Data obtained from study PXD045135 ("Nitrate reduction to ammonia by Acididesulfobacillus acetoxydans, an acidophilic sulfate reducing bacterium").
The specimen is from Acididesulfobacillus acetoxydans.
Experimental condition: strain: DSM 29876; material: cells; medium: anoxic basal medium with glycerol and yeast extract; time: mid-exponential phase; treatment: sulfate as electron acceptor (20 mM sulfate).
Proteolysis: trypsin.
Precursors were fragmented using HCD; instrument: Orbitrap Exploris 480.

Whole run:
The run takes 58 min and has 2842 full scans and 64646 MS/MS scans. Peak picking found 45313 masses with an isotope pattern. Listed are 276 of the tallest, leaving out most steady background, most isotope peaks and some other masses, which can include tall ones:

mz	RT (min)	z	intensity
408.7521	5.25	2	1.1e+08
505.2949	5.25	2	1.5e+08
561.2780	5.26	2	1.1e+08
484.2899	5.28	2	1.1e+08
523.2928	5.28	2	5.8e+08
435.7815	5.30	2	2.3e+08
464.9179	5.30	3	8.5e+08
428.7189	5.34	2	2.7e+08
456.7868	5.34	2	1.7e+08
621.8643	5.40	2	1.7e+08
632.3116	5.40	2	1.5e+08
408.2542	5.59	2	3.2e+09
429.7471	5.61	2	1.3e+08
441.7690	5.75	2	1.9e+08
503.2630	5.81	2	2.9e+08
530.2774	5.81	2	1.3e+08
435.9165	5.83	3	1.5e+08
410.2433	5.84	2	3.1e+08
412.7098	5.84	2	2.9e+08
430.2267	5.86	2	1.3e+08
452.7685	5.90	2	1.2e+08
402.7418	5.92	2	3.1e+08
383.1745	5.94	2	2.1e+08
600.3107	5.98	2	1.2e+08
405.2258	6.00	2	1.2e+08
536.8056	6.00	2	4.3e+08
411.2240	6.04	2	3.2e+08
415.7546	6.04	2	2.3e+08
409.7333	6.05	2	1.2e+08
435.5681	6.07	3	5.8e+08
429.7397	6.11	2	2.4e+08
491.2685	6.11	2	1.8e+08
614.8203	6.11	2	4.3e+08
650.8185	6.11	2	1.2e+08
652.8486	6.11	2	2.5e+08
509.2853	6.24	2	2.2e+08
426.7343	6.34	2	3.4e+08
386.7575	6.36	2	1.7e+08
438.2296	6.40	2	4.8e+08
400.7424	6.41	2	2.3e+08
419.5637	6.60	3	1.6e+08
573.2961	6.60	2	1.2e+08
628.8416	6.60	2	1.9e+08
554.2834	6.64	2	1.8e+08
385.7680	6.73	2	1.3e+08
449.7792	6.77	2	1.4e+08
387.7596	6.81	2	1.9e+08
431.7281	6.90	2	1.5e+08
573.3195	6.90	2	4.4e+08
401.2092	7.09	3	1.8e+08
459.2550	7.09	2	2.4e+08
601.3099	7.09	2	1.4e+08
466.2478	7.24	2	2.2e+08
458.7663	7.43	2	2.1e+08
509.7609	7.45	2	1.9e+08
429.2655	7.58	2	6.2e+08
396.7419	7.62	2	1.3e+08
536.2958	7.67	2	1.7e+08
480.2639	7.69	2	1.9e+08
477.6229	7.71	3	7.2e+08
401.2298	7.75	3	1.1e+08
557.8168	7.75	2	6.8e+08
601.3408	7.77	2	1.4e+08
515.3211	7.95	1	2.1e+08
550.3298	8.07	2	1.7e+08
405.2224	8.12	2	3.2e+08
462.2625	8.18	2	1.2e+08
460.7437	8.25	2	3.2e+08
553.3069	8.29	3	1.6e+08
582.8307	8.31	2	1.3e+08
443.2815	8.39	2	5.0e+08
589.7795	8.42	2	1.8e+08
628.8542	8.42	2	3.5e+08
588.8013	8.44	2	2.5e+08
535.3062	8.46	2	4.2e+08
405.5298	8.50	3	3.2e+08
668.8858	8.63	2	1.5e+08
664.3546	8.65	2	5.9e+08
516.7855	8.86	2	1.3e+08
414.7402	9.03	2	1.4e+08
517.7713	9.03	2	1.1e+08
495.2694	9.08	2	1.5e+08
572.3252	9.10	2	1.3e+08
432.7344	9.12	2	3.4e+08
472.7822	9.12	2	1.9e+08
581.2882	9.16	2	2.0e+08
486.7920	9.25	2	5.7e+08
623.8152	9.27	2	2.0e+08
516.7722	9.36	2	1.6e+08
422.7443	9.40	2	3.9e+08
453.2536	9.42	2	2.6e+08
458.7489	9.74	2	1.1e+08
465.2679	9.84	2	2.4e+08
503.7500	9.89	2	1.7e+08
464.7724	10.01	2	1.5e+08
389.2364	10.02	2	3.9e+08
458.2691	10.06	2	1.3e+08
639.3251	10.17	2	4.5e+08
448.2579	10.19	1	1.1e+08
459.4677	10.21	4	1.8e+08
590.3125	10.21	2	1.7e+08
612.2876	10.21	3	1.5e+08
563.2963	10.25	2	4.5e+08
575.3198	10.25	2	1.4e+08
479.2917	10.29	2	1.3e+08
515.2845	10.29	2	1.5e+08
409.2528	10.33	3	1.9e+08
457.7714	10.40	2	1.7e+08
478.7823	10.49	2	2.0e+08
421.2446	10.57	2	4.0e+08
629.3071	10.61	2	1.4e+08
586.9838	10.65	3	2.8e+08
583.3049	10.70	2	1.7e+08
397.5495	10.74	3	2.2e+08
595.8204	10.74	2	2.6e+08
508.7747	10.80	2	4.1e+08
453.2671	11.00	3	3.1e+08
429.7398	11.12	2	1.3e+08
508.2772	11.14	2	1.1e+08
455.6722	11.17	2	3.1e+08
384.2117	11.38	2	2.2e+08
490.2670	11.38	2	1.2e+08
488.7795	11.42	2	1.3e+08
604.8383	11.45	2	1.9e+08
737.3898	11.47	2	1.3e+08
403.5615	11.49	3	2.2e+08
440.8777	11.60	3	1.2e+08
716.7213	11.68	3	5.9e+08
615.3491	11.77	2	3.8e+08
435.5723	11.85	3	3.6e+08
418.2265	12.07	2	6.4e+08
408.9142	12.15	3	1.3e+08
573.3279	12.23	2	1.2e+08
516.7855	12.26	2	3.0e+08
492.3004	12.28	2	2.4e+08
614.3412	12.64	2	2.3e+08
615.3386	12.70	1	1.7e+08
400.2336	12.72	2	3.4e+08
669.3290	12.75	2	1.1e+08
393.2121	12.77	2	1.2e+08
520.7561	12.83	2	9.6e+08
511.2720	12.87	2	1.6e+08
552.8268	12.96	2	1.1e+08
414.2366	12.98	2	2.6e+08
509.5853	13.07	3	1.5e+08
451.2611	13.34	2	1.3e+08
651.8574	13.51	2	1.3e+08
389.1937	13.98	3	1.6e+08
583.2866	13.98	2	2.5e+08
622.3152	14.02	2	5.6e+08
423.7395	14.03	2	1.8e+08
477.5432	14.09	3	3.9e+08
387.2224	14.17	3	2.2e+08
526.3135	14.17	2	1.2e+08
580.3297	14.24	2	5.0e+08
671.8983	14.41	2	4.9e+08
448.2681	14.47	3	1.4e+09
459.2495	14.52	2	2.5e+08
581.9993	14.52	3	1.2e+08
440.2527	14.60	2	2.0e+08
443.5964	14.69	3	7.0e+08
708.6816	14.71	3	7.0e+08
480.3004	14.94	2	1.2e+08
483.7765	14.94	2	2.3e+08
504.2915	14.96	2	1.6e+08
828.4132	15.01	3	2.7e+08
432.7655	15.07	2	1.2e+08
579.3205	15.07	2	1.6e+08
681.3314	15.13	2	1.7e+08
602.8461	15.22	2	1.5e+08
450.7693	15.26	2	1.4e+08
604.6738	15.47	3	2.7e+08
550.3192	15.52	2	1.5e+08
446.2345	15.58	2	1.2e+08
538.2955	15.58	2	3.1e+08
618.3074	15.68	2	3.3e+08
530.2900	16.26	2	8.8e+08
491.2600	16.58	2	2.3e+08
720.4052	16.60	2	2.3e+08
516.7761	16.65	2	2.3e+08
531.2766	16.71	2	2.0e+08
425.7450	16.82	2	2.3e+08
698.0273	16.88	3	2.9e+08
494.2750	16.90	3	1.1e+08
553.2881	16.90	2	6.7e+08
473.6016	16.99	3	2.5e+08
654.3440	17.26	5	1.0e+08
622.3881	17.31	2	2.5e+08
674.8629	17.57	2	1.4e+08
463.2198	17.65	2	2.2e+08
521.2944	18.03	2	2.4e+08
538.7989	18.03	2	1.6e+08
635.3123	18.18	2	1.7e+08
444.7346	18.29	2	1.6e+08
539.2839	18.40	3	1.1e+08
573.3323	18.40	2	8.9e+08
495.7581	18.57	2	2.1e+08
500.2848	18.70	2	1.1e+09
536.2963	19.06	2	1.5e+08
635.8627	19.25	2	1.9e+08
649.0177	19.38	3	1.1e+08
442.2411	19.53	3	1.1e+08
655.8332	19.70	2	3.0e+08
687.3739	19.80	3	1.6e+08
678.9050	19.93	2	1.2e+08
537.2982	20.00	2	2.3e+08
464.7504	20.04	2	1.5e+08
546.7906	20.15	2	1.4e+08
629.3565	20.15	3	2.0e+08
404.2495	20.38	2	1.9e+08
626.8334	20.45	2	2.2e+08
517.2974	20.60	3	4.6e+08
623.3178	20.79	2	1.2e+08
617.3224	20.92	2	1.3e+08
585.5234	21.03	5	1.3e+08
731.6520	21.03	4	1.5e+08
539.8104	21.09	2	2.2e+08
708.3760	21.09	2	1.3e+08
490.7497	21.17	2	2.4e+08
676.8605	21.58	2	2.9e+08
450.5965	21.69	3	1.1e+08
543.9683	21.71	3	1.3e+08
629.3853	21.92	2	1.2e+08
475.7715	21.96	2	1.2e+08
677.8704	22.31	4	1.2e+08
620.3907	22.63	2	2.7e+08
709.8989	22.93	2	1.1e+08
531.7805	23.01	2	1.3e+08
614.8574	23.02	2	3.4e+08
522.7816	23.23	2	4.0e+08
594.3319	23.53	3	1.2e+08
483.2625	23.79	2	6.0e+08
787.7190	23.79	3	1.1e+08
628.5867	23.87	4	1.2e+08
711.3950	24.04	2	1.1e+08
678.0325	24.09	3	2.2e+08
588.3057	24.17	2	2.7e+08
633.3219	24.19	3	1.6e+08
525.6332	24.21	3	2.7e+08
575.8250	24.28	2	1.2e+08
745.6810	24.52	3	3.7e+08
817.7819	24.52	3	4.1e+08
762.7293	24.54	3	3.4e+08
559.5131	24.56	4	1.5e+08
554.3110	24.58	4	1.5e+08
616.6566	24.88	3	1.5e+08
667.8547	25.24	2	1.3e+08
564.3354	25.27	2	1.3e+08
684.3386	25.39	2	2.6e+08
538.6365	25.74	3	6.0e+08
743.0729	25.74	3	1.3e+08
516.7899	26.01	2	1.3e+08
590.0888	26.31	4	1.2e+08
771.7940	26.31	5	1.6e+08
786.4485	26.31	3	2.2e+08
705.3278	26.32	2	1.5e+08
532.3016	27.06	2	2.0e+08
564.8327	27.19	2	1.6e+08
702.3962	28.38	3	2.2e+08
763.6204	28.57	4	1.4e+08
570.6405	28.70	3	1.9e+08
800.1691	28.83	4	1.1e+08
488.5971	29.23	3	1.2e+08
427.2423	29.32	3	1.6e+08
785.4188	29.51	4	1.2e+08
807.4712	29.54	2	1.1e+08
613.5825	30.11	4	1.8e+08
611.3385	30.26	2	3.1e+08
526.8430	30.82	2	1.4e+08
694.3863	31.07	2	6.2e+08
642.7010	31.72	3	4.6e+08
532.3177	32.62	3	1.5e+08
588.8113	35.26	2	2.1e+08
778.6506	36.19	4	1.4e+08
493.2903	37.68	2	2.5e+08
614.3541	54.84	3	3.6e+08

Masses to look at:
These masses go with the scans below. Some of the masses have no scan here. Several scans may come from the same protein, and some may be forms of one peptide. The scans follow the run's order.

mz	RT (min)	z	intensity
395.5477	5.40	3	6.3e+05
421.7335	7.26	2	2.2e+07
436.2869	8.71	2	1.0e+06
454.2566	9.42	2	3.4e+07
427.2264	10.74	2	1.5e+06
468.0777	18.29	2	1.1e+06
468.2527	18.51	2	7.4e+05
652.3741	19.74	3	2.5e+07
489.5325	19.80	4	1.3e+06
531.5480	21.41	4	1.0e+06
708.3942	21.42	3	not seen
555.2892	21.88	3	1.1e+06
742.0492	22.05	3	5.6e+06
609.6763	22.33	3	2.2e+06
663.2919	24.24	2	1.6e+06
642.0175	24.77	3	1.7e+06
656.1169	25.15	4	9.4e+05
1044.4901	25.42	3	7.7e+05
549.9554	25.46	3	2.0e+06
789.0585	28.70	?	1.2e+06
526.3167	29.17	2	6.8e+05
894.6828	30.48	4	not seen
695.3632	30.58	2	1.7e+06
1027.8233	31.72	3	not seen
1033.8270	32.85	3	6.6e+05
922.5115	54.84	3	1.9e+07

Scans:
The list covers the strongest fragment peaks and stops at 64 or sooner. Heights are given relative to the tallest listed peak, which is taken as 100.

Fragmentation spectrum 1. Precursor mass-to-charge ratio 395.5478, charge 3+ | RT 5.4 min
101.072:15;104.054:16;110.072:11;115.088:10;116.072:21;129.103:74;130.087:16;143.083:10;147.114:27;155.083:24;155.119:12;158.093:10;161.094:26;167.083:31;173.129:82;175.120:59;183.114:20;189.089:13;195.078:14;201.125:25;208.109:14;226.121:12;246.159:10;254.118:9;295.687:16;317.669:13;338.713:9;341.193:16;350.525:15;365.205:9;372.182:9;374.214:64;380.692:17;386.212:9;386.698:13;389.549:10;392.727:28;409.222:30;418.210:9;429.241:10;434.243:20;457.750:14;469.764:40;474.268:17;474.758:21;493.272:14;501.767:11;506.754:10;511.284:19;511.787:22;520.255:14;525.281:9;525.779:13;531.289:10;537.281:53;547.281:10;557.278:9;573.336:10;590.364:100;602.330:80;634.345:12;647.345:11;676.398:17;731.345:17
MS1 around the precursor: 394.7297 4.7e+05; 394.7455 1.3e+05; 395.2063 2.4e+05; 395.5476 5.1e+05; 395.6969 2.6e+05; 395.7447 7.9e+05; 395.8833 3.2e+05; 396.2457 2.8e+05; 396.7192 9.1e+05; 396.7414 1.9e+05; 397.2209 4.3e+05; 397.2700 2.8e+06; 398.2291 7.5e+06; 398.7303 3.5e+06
Interpretation: QAAGPLKDEQK [fairly high]
Protein: Beta-lactamase superfamily domain protein (DEACI_0400, A0A8S0VVL8)
Peak annotations: y1-H2O (129.103), y1 (147.114), y1-NH3 (130.087), a1 (101.072), y9++ (493.272), y8++ (457.750), y5 (647.345), y7++ (429.241), parent-H2O+++ (389.549), b3-NH3 (254.118), y3-H2O (386.212)

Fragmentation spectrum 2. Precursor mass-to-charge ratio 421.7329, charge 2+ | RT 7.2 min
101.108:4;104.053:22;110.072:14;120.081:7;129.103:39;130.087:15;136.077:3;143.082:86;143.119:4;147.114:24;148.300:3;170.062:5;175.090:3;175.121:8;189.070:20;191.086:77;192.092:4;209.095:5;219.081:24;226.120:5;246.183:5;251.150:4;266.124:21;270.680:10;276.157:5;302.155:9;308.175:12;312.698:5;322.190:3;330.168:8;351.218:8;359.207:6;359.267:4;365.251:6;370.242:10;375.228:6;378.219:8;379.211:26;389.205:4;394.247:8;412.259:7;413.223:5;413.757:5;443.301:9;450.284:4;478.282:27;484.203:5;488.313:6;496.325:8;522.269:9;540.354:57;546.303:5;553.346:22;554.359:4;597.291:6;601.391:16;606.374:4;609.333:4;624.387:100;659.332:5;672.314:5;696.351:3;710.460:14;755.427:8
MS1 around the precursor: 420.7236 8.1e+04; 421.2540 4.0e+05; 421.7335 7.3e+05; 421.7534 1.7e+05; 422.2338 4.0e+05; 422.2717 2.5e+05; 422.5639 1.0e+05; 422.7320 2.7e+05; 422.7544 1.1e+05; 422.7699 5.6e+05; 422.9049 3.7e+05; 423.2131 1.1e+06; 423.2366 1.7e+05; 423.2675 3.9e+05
Interpretation: SMAGHLVK [high]
Protein: 2-hydroxy-3-oxopropionate reductase (DEACI_1128, A0A8S0Y2A9)
Peak annotations: y6 (624.387), a2 (191.086), y1-H2O (129.103), int(AGHL) (379.211), b2 (219.081), y1 (147.114), y5 (553.346), imm(M) (104.053), int(AGH) (266.124), y1-NH3 (130.087), imm(H) (110.072), int(GHL) (308.175), y4 (496.325), y7++ (378.219), y7 (755.427), b6 (597.291), b5 (484.203), y6++ (312.698), y2 (246.183), parent-NH3++ (413.223), y3 (359.267), int(HL) (251.150), imm(K) (101.108), b7 (696.351)
Likely interfering peptide: MGLPPAKK (2+), giving b2 (189.070), b3 (302.155), y4 (443.301), y5 (540.354), y7 (710.460)

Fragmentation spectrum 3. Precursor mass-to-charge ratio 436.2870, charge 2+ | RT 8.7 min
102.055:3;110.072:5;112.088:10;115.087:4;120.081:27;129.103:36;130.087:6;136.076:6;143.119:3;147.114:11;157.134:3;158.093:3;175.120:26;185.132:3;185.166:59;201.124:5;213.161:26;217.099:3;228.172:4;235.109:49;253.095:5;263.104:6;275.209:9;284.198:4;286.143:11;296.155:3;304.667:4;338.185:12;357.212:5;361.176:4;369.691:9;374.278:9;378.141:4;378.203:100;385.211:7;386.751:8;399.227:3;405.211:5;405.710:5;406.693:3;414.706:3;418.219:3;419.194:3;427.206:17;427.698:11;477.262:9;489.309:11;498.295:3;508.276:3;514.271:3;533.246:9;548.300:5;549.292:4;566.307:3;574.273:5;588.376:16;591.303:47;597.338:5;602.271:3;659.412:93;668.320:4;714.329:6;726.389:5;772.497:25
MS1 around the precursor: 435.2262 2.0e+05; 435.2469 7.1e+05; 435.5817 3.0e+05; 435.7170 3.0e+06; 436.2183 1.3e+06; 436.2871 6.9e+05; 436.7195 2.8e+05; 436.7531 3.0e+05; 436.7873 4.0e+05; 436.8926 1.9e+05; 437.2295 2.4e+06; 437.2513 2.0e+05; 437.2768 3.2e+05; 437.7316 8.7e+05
Interpretation: VLAVDVKK [high]
Protein: Patatin/Phospholipase A2-related protein (DEACI_0855, A0A8S0XCP9)
Peak annotations: y6 (659.412), a2 (185.166), y1-H2O (129.103), b2 (213.161), y7 (772.497), y5 (588.376), y1 (147.114), y4 (489.309), int(AVD) (286.143), y3 (374.278), y2 (275.209), y7++ (386.751), int(AVDV) (385.211), y1-NH3 (130.087), b3 (284.198), b5 (498.295), int(LAVD) (399.227)

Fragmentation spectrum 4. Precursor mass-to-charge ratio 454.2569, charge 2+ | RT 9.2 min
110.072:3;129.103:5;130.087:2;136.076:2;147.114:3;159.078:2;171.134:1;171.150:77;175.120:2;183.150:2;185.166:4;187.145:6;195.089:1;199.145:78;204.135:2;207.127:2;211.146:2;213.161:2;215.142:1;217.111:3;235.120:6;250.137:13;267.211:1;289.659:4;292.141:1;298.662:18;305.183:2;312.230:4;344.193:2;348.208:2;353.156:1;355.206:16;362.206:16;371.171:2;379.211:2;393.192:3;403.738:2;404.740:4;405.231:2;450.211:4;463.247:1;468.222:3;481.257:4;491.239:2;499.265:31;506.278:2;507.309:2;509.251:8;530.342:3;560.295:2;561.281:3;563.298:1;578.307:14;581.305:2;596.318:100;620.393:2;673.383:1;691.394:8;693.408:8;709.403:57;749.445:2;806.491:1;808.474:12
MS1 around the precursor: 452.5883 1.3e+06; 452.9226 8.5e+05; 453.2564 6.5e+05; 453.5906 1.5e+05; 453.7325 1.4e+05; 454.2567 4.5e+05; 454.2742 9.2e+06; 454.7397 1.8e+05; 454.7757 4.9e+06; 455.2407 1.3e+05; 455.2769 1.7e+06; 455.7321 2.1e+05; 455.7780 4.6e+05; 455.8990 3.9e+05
Interpretation: TGEIKGFR [fairly high]
Protein: Lantibiotic protection ABC super ATP binding cassette transporter (DEACI_0115, A0A8S0W648)
Peak annotations: y4 (507.309), y5 (620.393), y3 (379.211), y1 (175.120), y7++ (403.738), b2 (159.078), y6 (749.445)

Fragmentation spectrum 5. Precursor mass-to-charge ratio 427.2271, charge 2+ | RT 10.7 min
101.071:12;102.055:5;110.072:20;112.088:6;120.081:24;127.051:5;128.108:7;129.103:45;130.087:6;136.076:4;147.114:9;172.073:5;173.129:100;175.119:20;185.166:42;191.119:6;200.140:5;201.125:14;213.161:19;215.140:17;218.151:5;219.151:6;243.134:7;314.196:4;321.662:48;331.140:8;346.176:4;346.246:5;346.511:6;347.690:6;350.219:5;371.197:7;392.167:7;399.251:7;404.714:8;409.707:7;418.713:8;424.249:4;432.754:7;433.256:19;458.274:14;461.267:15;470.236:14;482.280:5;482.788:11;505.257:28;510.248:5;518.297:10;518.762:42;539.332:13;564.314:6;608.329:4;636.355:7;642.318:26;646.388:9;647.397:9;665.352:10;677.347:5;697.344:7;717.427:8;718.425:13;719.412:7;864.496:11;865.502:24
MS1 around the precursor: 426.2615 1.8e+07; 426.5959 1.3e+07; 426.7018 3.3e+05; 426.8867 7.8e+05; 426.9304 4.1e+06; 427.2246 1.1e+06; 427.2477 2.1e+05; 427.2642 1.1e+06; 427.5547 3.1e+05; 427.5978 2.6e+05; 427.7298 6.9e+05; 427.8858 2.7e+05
Interpretation: unknown
Several fragments fit a peptide of similar m/z: TVLVFAKGDKAK (3+), giving y1 (147.114), b2 (201.125), y2 (218.151), y3 (346.246), y5 (518.297), y6 (646.388), y7 (717.427), y8 (864.496)

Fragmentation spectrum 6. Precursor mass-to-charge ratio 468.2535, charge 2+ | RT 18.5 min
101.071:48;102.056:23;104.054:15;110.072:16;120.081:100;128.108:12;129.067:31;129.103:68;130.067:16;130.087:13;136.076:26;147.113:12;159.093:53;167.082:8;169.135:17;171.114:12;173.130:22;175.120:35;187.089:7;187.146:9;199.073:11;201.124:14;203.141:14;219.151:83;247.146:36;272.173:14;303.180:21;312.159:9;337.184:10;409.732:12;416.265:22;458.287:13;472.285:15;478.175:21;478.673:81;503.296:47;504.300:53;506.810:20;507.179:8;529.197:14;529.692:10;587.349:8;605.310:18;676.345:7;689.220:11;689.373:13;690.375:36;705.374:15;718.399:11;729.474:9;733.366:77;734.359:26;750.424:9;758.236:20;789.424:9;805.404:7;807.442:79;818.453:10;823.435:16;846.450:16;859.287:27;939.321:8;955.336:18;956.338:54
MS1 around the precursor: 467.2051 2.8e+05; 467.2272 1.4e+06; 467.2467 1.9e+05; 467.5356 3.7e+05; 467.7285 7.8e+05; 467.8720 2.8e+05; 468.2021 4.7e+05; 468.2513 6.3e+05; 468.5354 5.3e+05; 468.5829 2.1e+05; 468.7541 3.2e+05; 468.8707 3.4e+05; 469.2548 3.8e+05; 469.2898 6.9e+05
Interpretation: GAGYRVELA [high]
Protein: Stage 0 sporulation protein A homolog (DEACI_2795, A0A8S0WII9)
Peak annotations: y7 (807.442), b7 (733.366), a2 (101.071), b2 (129.067), imm(Y) (136.076), imm(E) (102.056), b8 (846.450), a7 (705.374), y2 (203.141), a8 (818.453), y7-H2O (789.424), y6 (750.424), y5 (587.349)

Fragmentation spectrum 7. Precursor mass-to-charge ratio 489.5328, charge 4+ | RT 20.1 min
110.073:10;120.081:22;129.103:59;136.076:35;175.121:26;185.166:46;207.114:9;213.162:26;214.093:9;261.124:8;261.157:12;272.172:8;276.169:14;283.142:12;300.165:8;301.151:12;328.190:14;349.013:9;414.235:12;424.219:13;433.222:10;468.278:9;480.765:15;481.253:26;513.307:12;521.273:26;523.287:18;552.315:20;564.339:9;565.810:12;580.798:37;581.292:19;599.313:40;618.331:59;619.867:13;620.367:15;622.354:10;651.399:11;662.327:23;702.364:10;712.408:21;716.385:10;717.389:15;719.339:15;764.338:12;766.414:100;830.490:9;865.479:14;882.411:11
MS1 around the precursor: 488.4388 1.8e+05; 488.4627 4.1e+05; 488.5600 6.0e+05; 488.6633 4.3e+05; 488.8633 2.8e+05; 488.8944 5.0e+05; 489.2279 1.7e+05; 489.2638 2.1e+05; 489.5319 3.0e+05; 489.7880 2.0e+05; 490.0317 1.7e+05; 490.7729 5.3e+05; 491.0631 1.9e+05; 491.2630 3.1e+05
Interpretation: KVQQDIIDGKIVPPYNK [high]
Protein: Basic membrane protein (DEACI_0588, A0A8S0XX55)
Peak annotations: y5 (618.331), y1-H2O (129.103), b5 (599.313), imm(Y) (136.076), y4 (521.273), b6 (712.408), y6 (717.389), b11++ 13C (620.367), y3 (424.219), b11++ (619.867), y5-NH3++ (301.151), y2 (261.157), y10++ (565.810), int(IDGK) (414.235), y11++ (622.354), y7 (830.490), b5++ (300.165)

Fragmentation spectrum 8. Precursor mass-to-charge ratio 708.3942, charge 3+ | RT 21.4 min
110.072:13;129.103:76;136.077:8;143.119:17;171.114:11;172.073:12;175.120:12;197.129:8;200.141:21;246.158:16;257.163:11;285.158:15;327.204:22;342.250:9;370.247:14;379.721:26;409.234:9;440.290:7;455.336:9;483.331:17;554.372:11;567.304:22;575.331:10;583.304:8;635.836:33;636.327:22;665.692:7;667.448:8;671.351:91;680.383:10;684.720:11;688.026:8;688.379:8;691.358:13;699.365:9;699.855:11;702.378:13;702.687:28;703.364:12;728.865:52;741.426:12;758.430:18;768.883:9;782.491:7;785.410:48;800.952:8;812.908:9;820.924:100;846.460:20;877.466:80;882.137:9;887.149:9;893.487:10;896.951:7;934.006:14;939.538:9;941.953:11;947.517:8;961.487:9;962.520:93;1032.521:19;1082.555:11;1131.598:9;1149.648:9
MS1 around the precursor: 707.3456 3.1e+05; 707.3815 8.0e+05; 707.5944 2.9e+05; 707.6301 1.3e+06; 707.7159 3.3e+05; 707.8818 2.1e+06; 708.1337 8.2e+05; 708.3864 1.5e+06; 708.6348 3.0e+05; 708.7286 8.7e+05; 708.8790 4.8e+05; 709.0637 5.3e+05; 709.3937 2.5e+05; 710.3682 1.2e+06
Interpretation: AKGLLALDAPVSGGDVGAREAR [high]
Protein: 2-hydroxy-3-oxopropionate reductase (DEACI_1128, A0A8S0Y2A9)
Peak annotations: y17++ (820.924), y20++ (962.520), y14++ (671.351), y18++ (877.466), y15++ (728.865), y16++ (785.410), y13++ (635.836), y7++ (379.721), b2 (200.141), y7 (758.430), int(GL-CO) (143.119), b5 (483.331), y2 (246.158), y19++ (934.006), b4 (370.247), y1 (175.120), y21+++ (684.720), b6 (554.372), int(GL) (171.114), b3 (257.163), a5 (455.336), a4 (342.250), int(PV) (197.129), b7 (667.448), b8 (782.491)
Likely interfering peptide: GNIVADPETLATSK (2+), giving b2 (172.073), b3 (285.158), y8 (846.460), y9 (961.487), y10 (1032.521), y11 (1131.598)

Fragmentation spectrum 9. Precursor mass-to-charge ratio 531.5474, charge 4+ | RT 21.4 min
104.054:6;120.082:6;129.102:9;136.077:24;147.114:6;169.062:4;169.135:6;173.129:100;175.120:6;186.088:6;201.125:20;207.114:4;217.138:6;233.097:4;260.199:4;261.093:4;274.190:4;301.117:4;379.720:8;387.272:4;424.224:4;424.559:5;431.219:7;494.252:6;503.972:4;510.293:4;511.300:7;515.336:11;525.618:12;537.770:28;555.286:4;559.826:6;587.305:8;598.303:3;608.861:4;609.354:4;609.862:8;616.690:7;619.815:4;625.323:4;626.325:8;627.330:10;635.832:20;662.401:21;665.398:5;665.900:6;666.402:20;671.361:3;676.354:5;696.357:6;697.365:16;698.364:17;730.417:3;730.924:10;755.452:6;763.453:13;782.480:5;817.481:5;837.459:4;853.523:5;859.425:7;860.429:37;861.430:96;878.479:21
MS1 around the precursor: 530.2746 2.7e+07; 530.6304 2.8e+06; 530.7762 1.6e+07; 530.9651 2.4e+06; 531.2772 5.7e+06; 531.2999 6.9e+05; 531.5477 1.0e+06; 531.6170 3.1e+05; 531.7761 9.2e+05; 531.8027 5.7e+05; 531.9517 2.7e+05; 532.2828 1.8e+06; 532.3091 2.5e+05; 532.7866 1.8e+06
The same neutral mass as scan 8, in a different charge state and at about the same time. Shared peaks include scan 8's b8, y1, y7++ and y13++.
Interpretation: AKGLLALDAPVSGGDVGAREAR [fairly high]
Protein: 2-hydroxy-3-oxopropionate reductase (DEACI_1128, A0A8S0Y2A9)
Peak annotations: y11++ (537.770), y13++ (635.832), y12++ (587.305), y7++ (379.720), y10++ (494.252), y1 (175.120), y13+++ 13C (424.559), b8 (782.480), b9 (853.523), y13+++ (424.224)
Likely interfering peptide: SIYADSYLK (2+), giving y1 (147.114), b2 (201.125), y2 (260.199), y4 (510.293), y5 (625.323), y6 (696.357), y7 (859.425)

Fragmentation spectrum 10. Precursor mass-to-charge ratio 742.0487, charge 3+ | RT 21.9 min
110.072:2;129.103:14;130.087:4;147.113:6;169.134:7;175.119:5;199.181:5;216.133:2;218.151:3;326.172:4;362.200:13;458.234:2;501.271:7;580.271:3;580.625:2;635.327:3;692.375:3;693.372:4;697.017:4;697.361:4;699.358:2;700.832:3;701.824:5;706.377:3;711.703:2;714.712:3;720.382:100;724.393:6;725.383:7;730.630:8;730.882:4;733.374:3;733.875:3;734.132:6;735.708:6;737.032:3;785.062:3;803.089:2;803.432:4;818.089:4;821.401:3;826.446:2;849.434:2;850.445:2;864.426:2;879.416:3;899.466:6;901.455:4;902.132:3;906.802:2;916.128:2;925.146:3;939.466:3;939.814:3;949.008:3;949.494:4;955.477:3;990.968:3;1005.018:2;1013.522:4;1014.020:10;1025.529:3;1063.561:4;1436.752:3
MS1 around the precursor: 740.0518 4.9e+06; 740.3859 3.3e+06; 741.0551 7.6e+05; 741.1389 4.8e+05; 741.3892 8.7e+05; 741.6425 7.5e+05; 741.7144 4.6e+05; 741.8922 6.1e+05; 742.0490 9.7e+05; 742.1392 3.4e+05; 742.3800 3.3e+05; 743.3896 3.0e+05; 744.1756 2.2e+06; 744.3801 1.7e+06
Interpretation: none found

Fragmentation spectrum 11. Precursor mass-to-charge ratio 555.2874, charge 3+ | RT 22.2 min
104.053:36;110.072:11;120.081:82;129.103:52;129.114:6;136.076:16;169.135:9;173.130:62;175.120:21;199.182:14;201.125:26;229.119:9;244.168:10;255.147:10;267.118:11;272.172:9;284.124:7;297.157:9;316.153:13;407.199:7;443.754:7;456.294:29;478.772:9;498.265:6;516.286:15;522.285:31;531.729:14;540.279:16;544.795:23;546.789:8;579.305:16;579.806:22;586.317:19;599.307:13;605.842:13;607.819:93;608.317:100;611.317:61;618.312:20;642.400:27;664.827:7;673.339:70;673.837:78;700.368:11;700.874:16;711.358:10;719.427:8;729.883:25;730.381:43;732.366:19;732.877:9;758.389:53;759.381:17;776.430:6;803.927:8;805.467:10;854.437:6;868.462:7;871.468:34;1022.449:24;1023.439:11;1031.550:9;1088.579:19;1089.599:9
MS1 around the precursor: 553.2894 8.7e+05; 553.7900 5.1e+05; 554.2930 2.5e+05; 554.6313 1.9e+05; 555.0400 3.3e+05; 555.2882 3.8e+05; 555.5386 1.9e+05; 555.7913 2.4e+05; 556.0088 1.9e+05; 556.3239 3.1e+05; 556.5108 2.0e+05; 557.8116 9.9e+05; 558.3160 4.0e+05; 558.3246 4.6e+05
Interpretation: SLDLM(+15.99)GPEYPIKER [high]
Protein: Lantibiotic protection ABC super ATP binding cassette transporter (DEACI_0115, A0A8S0W648)
Peak annotations: a2 (173.130), imm(M) (104.053), y5 (642.400), b2 (201.125), b9 (1022.449), y9++ (544.795), y1 (175.120), y10++ (618.312), y12++ (732.366), y10-CH4SO++ (586.317), y9 (1088.579), imm(Y) (136.076), y12-CH4SO++ 13C (700.874), y8++ (516.286), b3 (316.153), y12-CH4SO++ (700.368), y6 (805.467), y8 (1031.550), int(GPE) (284.124), imm(R) (129.114)
Likely interfering peptide: KGEPQAFLMGNSATGRDLAPR (4+), giving y2 (272.172), y4 (456.294), b5 (540.279), b6 (611.317), b7 (758.389), b8 (871.468)

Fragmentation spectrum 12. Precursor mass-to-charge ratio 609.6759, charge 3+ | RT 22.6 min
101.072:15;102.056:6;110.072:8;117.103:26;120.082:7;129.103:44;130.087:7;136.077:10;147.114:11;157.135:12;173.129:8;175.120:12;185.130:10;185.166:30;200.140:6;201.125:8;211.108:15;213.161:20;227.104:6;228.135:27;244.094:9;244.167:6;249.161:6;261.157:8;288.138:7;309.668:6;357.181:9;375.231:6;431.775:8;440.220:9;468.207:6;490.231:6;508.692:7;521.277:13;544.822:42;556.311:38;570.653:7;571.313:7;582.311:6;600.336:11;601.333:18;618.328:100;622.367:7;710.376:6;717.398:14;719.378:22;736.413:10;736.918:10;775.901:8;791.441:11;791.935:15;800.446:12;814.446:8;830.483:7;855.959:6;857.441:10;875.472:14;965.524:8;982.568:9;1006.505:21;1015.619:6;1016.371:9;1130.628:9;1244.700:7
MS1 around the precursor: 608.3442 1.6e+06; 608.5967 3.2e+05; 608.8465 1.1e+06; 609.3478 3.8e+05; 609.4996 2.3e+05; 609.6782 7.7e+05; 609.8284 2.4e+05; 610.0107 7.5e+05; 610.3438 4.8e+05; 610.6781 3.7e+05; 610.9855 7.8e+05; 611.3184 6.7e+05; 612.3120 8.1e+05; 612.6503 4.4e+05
Relative to scan 7, this peptide measures about 128.10 Da lighter. Recurring here: that scan's y2, y4, y5, y6 and y7.
Interpretation: VQQDIIDGKIVPPYNK [high]
Protein: Basic membrane protein (DEACI_0588, A0A8S0XX55)
Peak annotations: y5 (618.328), y1-H2O (129.103), b2 (228.135), b2-NH3 (211.108), imm(Q) (101.072), y14-NH3++ (791.935), y6 (717.398), y4 (521.277), y14++ (800.446), y14-H2O++ (791.441), y1 (147.114), y13++ 13C (736.918), imm(Y) (136.077), y13++ (736.413), int(QDI) (357.181), y10 (1130.628), y2 (261.157), y7 (830.483), y1-NH3 (130.087), y15-NH3++ (855.959), y5++ (309.668), a2 (200.140)
Likely interfering peptide: VIMGVYPPSAGK (2+), giving b2 (213.161), y6 (556.311), y7 (719.378), y9 (875.472), y10 (1006.505)

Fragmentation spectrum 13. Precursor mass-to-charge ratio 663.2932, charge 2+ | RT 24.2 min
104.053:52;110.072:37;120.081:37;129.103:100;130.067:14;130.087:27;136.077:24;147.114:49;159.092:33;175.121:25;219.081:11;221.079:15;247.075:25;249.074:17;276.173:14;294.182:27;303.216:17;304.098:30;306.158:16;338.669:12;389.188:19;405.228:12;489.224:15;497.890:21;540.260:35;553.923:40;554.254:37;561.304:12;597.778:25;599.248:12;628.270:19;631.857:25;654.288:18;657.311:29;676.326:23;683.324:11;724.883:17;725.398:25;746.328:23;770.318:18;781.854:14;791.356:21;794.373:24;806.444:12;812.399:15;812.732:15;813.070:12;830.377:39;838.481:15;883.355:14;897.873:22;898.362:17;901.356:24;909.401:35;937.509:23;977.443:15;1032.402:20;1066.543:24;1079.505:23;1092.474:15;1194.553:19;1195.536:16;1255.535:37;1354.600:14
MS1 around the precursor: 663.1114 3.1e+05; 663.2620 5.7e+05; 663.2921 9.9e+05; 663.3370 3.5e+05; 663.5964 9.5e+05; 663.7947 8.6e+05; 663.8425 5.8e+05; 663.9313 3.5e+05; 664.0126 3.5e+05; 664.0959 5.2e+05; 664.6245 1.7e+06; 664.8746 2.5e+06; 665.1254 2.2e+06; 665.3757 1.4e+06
Interpretation: MDGLDHTMMFK [high]
Protein: UPF0297 protein DEACI_1494 (DEACI_1494, A0A8S0WG36)
Peak annotations: y1-H2O (129.103), imm(M) (104.053), y1 (147.114), imm(F) (120.081), imm(H) (110.072), y9++ (540.260), y7 (909.401), b3 (304.098), y5 (657.311), y1-NH3 (130.087), y2 (294.182), y10++ (597.778), b2 (247.075), b8 (901.356), y6 (794.373), y9 (1079.505), b9 (1032.402), parent-H2O++ (654.288), b7 (770.318), b8-H2O (883.355), y2-H2O (276.173), a2 (219.081)

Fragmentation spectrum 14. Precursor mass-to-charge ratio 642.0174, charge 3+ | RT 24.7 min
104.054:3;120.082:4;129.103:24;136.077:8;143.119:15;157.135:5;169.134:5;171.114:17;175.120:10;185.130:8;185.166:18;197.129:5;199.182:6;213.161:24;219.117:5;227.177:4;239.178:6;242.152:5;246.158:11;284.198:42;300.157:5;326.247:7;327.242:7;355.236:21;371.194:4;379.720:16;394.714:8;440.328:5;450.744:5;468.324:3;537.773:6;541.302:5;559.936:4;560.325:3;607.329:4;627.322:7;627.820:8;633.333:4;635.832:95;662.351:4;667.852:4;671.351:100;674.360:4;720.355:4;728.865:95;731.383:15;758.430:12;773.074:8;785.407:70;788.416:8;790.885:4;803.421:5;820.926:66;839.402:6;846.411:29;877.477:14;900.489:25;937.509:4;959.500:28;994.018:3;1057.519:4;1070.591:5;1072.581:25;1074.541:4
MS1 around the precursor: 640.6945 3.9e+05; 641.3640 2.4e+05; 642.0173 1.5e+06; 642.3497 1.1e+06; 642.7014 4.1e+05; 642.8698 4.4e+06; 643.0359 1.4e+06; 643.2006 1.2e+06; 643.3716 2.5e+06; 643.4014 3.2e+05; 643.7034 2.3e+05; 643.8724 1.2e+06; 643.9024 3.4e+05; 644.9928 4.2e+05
Against scan 9, this peptide measures about 199.13 Da lighter. Shared peaks include scan 9's y1, y7++, y11++ and y13++.
Interpretation: GLLALDAPVSGGDVGAREAR [high]
Protein: 2-hydroxy-3-oxopropionate reductase (DEACI_1128, A0A8S0Y2A9)
Peak annotations: y14++ (671.351), y15++ (728.865), y13++ (635.832), y16++ (785.407), y17++ (820.926), b3 (284.198), b4 (355.236), b2 (171.114), y7++ (379.720), a2 (143.119), y18++ (877.477), y7 (758.430), y2 (246.158), y1 (175.120), int(LA) (185.130), y13-NH3++ 13C (627.820), y13-NH3++ (627.322), a4 (327.242), int(LL-CO) (199.182), y11++ (537.773), int(ALD) (300.157), int(LA-CO) (157.135), a5 (440.328), int(PV) (197.129), int(PV-CO) (169.134), y14-H2O++ (662.351), y11 (1074.541), y15-NH3++ (720.355), int(LL) (227.177), int(ALDA) (371.194), b5 (468.324)
Likely interfering peptide: IVILDGNSLANR (2+), giving b2 (213.161), b3 (326.247), y6 (674.360), y7 (731.383), y8 (846.411), y9 (959.500), y10 (1072.581)

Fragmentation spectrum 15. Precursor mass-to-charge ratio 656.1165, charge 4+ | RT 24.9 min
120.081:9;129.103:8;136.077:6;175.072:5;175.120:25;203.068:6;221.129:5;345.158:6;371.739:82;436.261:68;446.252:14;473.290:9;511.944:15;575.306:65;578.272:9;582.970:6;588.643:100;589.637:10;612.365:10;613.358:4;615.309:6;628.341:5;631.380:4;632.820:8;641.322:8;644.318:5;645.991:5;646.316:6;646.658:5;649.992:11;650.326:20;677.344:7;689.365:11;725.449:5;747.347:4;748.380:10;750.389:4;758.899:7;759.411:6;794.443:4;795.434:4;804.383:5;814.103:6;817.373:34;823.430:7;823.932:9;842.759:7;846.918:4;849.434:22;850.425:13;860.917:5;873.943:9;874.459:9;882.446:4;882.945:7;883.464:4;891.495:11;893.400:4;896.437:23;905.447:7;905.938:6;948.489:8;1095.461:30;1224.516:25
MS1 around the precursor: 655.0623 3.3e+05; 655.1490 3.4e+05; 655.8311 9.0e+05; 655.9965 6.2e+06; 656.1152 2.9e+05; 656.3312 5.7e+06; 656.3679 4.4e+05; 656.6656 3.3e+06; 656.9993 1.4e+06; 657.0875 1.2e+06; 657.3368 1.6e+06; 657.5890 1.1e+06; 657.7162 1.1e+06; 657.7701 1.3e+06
Interpretation: KVGGQTISYGLKDGGVGIPYTAQAIK [low]
Protein: Basic membrane protein (DEACI_0588, A0A8S0XX55), if the peptide is right
Peak annotations: y8++ (446.252), y8 (891.495), y1-H2O (129.103), imm(Y) (136.077), y6 (631.380), y7 (794.443)
Likely interfering peptide: FGGTVTAVSMGGAR (2+), giving y1 (175.120), y6 (578.272), y7 (677.344), y8 (748.380), y10 (948.489)

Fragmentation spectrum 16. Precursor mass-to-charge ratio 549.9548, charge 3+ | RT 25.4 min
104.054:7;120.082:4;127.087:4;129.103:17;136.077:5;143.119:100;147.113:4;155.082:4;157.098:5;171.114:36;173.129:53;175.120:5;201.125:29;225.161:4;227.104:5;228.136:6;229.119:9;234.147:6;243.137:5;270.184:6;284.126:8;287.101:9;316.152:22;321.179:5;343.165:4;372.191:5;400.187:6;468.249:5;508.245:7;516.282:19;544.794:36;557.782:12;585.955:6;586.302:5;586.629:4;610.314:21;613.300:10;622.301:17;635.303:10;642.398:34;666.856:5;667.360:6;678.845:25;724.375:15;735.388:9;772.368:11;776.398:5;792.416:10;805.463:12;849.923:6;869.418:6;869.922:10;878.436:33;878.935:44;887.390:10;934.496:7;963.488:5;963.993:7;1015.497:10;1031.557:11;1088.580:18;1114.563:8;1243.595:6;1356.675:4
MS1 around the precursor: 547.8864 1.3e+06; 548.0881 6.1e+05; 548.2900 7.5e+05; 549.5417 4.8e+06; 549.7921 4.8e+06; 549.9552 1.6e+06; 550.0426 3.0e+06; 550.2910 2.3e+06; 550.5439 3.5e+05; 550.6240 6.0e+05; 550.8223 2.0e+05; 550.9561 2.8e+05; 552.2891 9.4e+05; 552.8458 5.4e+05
Relative to scan 11, this peptide measures about 16.00 Da lighter. Shared peaks include that scan's b3, y1, y5, y6, y8, y8++, y9 and y9++. Shifted by that mass, divided by the ion's charge: that scan's y10++ to 610.314, y12++ to 724.375.
Interpretation: SLDLMGPEYPIKER [high]
Protein: Lantibiotic protection ABC super ATP binding cassette transporter (DEACI_0115, A0A8S0W648)
Peak annotations: a2 (173.129), y9++ (544.794), y5 (642.398), b2 (201.125), b3 (316.152), y10++ (610.314), y8++ (516.282), y9 (1088.580), y12++ (724.375), y6 (805.463), y8 (1031.557), int(GPE) (284.126), y7 (934.496), imm(M) (104.054), y11++ 13C (667.360), y11++ (666.856), y1 (175.120), imm(Y) (136.077)
Likely interfering peptide: GLVGLGDNLLEVKDHGEQSSK (4+), giving y1 (147.113), b2 (171.114), y2 (234.147), b3 (270.184), y3 (321.179), y6 (635.303), y7 (772.368), y8 (887.390), y10 (1114.563), y11 (1243.595), y12 (1356.675)

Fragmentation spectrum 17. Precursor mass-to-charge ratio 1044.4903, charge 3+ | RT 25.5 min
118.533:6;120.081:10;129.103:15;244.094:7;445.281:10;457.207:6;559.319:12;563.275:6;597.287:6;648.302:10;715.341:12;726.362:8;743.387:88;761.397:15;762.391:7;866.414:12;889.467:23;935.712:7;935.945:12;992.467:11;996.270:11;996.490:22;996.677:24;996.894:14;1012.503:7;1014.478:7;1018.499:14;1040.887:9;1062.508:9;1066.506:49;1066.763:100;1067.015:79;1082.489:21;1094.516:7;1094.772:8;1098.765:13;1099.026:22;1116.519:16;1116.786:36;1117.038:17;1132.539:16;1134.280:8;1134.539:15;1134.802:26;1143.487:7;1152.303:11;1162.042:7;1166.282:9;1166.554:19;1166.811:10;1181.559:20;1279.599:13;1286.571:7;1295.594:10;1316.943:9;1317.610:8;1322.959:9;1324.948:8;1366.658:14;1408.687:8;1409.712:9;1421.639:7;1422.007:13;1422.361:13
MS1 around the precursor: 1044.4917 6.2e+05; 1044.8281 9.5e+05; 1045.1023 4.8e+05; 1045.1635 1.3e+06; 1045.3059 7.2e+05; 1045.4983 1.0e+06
Interpretation: ATFKDGM(+15.99)VTDVGGINDQSFNEGAW(+15.99)NGLQK [fairly high]
Protein: Basic membrane protein (DEACI_0588, A0A8S0XX55)
Peak annotations: y8 (889.467), b10 (1082.489), b11 (1181.559), y10 (1132.539), y1-H2O (129.103), y6 (761.397), y9 (1018.499), y12 (1366.658), y11 (1279.599), y5 (559.319), b8 (866.414), y4 (445.281), imm(F) (120.081), b13++ (648.302), b13 (1295.594), b14 (1408.687), b5 (563.275)

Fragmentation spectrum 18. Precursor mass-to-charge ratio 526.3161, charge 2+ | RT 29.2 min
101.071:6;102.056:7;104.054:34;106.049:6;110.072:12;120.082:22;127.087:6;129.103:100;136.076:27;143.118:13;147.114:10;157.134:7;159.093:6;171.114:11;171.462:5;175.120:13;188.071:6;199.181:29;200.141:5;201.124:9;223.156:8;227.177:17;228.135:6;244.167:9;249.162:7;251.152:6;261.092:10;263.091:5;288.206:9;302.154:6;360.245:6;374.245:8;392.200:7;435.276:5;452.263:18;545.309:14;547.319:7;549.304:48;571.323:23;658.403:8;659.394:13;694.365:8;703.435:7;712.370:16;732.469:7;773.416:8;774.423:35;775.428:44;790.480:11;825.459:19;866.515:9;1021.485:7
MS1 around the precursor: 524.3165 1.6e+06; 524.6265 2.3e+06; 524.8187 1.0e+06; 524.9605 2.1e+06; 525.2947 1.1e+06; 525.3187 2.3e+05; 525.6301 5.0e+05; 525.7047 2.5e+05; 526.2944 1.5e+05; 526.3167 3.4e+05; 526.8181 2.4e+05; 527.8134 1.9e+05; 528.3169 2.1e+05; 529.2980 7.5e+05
Interpretation: LLIYPGFTK [fairly high]
Protein: Patatin/Phospholipase A2-related protein (DEACI_0855, A0A8S0XCP9)
Peak annotations: y1-H2O (129.103), y5 (549.304), a2 (199.181), imm(Y) (136.076), imm(F) (120.082), y7 (825.459), b2 (227.177), y6 (712.370), y1 (147.114), y6-H2O (694.365), int(PGF) (302.154)

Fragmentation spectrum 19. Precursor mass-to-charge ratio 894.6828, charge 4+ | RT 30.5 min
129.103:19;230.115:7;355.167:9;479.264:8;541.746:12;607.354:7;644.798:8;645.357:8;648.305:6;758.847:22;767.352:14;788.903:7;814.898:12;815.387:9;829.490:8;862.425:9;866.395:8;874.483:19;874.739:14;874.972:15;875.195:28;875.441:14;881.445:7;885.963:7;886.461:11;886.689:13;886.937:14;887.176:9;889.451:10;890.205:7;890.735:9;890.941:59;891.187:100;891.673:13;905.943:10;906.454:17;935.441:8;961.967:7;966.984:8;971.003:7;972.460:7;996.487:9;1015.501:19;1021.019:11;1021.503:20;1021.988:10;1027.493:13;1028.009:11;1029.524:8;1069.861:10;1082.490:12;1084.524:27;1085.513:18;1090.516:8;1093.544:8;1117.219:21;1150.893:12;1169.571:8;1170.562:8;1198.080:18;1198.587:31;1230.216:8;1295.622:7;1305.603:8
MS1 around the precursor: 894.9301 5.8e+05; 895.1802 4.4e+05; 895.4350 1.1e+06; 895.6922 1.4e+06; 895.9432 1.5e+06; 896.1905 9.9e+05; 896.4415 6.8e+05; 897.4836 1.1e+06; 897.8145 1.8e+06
Interpretation: ATFKDGM(+15.99)VTDVGGINDQSFNEGAWNGLQKFGQK [fairly high]
Protein: Basic membrane protein (DEACI_0588, A0A8S0XX55)
Peak annotations: y22++ 13C (1198.587), y19++ (1084.524), y1-H2O (129.103), y22++ (1198.080), b7 (767.352), y18++ (1027.493), b10 (1082.490), y30++++ (814.898), b10++ (541.746), y16++ (905.943), y15++ (862.425), y21++ (1169.571), y4 (479.264), y14++ (788.903), y5 (607.354), b13++ (648.305)

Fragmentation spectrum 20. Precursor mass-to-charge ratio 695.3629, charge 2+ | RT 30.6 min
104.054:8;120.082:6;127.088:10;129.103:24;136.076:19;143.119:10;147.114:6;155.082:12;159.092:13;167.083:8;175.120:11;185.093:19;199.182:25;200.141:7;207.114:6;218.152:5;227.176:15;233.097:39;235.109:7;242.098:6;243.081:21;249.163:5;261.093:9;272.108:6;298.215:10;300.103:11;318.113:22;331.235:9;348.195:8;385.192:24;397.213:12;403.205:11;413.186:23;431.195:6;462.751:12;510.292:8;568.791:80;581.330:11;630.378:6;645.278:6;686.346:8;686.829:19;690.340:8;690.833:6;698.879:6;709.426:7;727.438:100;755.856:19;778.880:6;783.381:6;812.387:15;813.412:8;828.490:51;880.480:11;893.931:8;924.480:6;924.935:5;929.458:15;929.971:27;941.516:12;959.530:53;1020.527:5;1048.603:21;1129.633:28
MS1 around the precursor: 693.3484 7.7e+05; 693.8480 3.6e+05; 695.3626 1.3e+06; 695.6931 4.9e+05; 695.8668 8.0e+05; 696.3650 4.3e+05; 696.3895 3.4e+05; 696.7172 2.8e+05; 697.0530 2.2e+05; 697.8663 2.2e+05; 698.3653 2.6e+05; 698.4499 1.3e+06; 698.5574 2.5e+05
Interpretation: EMGLMTPGLELAK [high]
Protein: 2-hydroxy-3-oxopropionate reductase (DEACI_1128, A0A8S0Y2A9)
Peak annotations: y7 (727.438), y9 (959.530), y8 (828.490), a2 (233.097), y11 (1129.633), y1-H2O (129.103), b4-H2O (413.186), b3 (318.113), b2-H2O (243.081), int(PG) (155.082), y9-H2O (941.516), int(PGLE) (397.213), b3-H2O (300.103), int(PGLELA) (581.330), a4 (403.205), int(PG-CO) (127.088), b2 (261.093), y3 (331.235), imm(M) (104.054), int(PGLEL) (510.292), parent-H2O++ (686.346), y7-H2O (709.426), y2-H2O (200.141), y1 (147.114), b4 (431.195), b6-H2O (645.278), y6 (630.378), y2 (218.152)

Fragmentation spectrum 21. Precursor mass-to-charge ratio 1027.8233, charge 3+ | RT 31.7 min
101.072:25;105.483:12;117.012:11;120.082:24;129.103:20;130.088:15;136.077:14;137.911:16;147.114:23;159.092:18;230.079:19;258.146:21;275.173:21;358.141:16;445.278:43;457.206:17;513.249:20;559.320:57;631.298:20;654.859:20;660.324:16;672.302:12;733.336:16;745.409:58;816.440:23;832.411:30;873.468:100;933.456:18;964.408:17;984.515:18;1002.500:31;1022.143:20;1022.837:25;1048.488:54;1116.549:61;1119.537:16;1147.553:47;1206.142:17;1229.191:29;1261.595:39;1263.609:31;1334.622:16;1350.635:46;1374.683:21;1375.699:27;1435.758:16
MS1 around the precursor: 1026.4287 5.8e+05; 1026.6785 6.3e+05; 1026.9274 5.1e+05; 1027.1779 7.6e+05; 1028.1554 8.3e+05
Interpretation: AT(-18.01)FKDGMVTDVGGINDQSFNEGAWNGLQK [low] / ATFKD(-18.01)GMVTDVGGINDQSFNEGAWNGLQK [very low]
Protein: Basic membrane protein (DEACI_0588, A0A8S0XX55)
Peak annotations (best match): y8 (873.468), y10 (1116.549), y6 (745.409), y5 (559.320), b10 (1048.488), b11 (1147.553), y12 (1350.635), y4 (445.278), b13 (1261.595), y9 (1002.500), y11 (1263.609), b8 (832.411), imm(Q) (101.072), imm(F) (120.082), y7 (816.440), y1 (147.114), y2-NH3 (258.146), b14 (1374.683), y2 (275.173), y1-H2O (129.103), parent-NH3+++ (1022.143), b13++ (631.298), int(ND) (230.079), imm(W) (159.092), b9 (933.456), y9-H2O (984.515), b7 (733.336), y1-NH3 (130.088)

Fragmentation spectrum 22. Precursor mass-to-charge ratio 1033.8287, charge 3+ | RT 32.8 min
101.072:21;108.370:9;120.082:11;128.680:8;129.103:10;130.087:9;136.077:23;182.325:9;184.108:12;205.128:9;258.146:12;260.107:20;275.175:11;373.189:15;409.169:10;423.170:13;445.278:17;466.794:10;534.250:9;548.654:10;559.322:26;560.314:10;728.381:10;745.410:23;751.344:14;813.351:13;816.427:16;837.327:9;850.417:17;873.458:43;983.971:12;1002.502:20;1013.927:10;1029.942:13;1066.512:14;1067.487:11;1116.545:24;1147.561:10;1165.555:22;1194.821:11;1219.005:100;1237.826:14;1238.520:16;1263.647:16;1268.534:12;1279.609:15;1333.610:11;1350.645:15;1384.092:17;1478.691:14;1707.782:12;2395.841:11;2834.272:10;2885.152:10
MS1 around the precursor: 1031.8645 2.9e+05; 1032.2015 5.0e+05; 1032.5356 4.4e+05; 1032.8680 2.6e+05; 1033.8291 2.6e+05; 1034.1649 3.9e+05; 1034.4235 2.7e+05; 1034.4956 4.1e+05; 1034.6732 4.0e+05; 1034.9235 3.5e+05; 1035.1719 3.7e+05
Interpretation: ATFKDGMVTDVGGINDQSFNEGAWNGLQK [high]
Protein: Basic membrane protein (DEACI_0588, A0A8S0XX55)
Peak annotations: y8 (873.458), y5 (559.322), y10 (1116.545), y6 (745.410), b11 (1165.555), imm(Q) (101.072), y9 (1002.502), y4 (445.278), b8 (850.417), y7 (816.427), y12 (1350.645), b13 (1279.609), b7 (751.344), y13 (1478.691), y15 (1707.782), y2-NH3 (258.146), imm(F) (120.082), y12-NH3 (1333.610), y2 (275.175), b11-H2O (1147.561), y1-H2O (129.103), y6-NH3 (728.381), y1-NH3 (130.087)

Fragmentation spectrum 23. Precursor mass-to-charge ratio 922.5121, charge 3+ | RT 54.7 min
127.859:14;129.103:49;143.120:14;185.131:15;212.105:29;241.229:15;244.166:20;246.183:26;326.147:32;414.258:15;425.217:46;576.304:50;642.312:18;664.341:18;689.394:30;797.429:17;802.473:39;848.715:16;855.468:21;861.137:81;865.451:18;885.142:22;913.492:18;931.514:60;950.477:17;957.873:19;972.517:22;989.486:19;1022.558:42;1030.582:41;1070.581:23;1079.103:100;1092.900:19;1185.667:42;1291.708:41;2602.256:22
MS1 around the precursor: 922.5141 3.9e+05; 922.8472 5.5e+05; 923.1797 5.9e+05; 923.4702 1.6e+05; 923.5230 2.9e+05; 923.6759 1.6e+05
Interpretation: LAPNNVLTSALKNVNDAVELISQDVK [fairly high]
Protein: Basic membrane protein (DEACI_0588, A0A8S0XX55)
Peak annotations: y20++ (1079.103), y24+++ (861.137), y8 (931.514), y5 (576.304), y1-H2O (129.103), int(PNNV) (425.217), y22++ (1185.667), y19++ (1022.558), y9 (1030.582), y7 (802.473), int(PNN) (326.147), y6 (689.394), int(PN) (212.105), y2 (246.183), y20-NH3++ (1070.581), y8-H2O (913.492), b2 (185.131)

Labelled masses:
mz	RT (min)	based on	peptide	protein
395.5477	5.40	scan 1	QAAGPLKDEQK	Beta-lactamase superfamily domain protein (A0A8S0VVL8)
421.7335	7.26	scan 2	SMAGHLVK	2-hydroxy-3-oxopropionate reductase (A0A8S0Y2A9)
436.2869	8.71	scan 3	VLAVDVKK	Patatin/Phospholipase A2-related protein (A0A8S0XCP9)
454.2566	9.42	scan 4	TGEIKGFR	Lantibiotic protection ABC super ATP binding cassette transporter (A0A8S0W648)
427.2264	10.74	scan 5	unknown	-
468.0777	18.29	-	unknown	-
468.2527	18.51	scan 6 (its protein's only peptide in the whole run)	GAGYRVELA	Stage 0 sporulation protein A homolog (A0A8S0WII9) (rests on one peptide)
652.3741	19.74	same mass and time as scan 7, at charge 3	KVQQDIIDGKIVPPYNK	Basic membrane protein (A0A8S0XX55)
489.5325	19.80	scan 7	KVQQDIIDGKIVPPYNK	Basic membrane protein (A0A8S0XX55)
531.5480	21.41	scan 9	AKGLLALDAPVSGGDVGAREAR	2-hydroxy-3-oxopropionate reductase (A0A8S0Y2A9)
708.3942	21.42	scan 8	AKGLLALDAPVSGGDVGAREAR	2-hydroxy-3-oxopropionate reductase (A0A8S0Y2A9)
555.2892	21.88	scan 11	SLDLM(+15.99)GPEYPIKER	Lantibiotic protection ABC super ATP binding cassette transporter (A0A8S0W648)
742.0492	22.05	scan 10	unknown	-
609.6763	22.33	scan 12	VQQDIIDGKIVPPYNK	Basic membrane protein (A0A8S0XX55)
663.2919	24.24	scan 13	MDGLDHTMMFK	UPF0297 protein DEACI_1494 (A0A8S0WG36)
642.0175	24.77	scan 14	GLLALDAPVSGGDVGAREAR	2-hydroxy-3-oxopropionate reductase (A0A8S0Y2A9)
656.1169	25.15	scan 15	KVGGQTISYGLKDGGVGIPYTAQAIK (uncertain)	Basic membrane protein (A0A8S0XX55), if the peptide is right
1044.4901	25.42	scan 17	ATFKDGM(+15.99)VTDVGGINDQSFNEGAW(+15.99)NGLQK	Basic membrane protein (A0A8S0XX55)
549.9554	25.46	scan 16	SLDLMGPEYPIKER	Lantibiotic protection ABC super ATP binding cassette transporter (A0A8S0W648)
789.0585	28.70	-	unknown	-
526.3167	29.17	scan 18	LLIYPGFTK	Patatin/Phospholipase A2-related protein (A0A8S0XCP9)
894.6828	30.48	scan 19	ATFKDGM(+15.99)VTDVGGINDQSFNEGAWNGLQKFGQK	Basic membrane protein (A0A8S0XX55)
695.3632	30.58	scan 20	EMGLMTPGLELAK	2-hydroxy-3-oxopropionate reductase (A0A8S0Y2A9)
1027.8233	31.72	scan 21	AT(-18.01)FKDGMVTDVGGINDQSFNEGAWNGLQK (site uncertain)	Basic membrane protein (A0A8S0XX55)
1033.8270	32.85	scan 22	ATFKDGMVTDVGGINDQSFNEGAWNGLQK	Basic membrane protein (A0A8S0XX55)
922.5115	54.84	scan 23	LAPNNVLTSALKNVNDAVELISQDVK	Basic membrane protein (A0A8S0XX55)

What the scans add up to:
- Scans 2, 8, 9, 14 and 20: 4 peptides of 2-hydroxy-3-oxopropionate reductase (DEACI_1128, A0A8S0Y2A9). These scans cover residues 21-28, 117-138 and 256-268 of its 303 residues.
- Scans 3 and 18: 2 peptides of Patatin/Phospholipase A2-related protein (DEACI_0855, A0A8S0XCP9). These scans cover residues 60-68 and 172-179 of its 253 residues.
- Scans 4, 11 and 16: 2 peptides of Lantibiotic protection ABC super ATP binding cassette transporter (DEACI_0115, A0A8S0W648). These scans cover residues 264-271 and 300-313 of its 313 residues.
- Scans 7, 12, 17, 19, 21, 22 and 23: 5 peptides of Basic membrane protein (DEACI_0588, A0A8S0XX55). These scans cover residues 38-70, 262-287 and 328-344 of its 355 residues. Scan 15 may belong here too.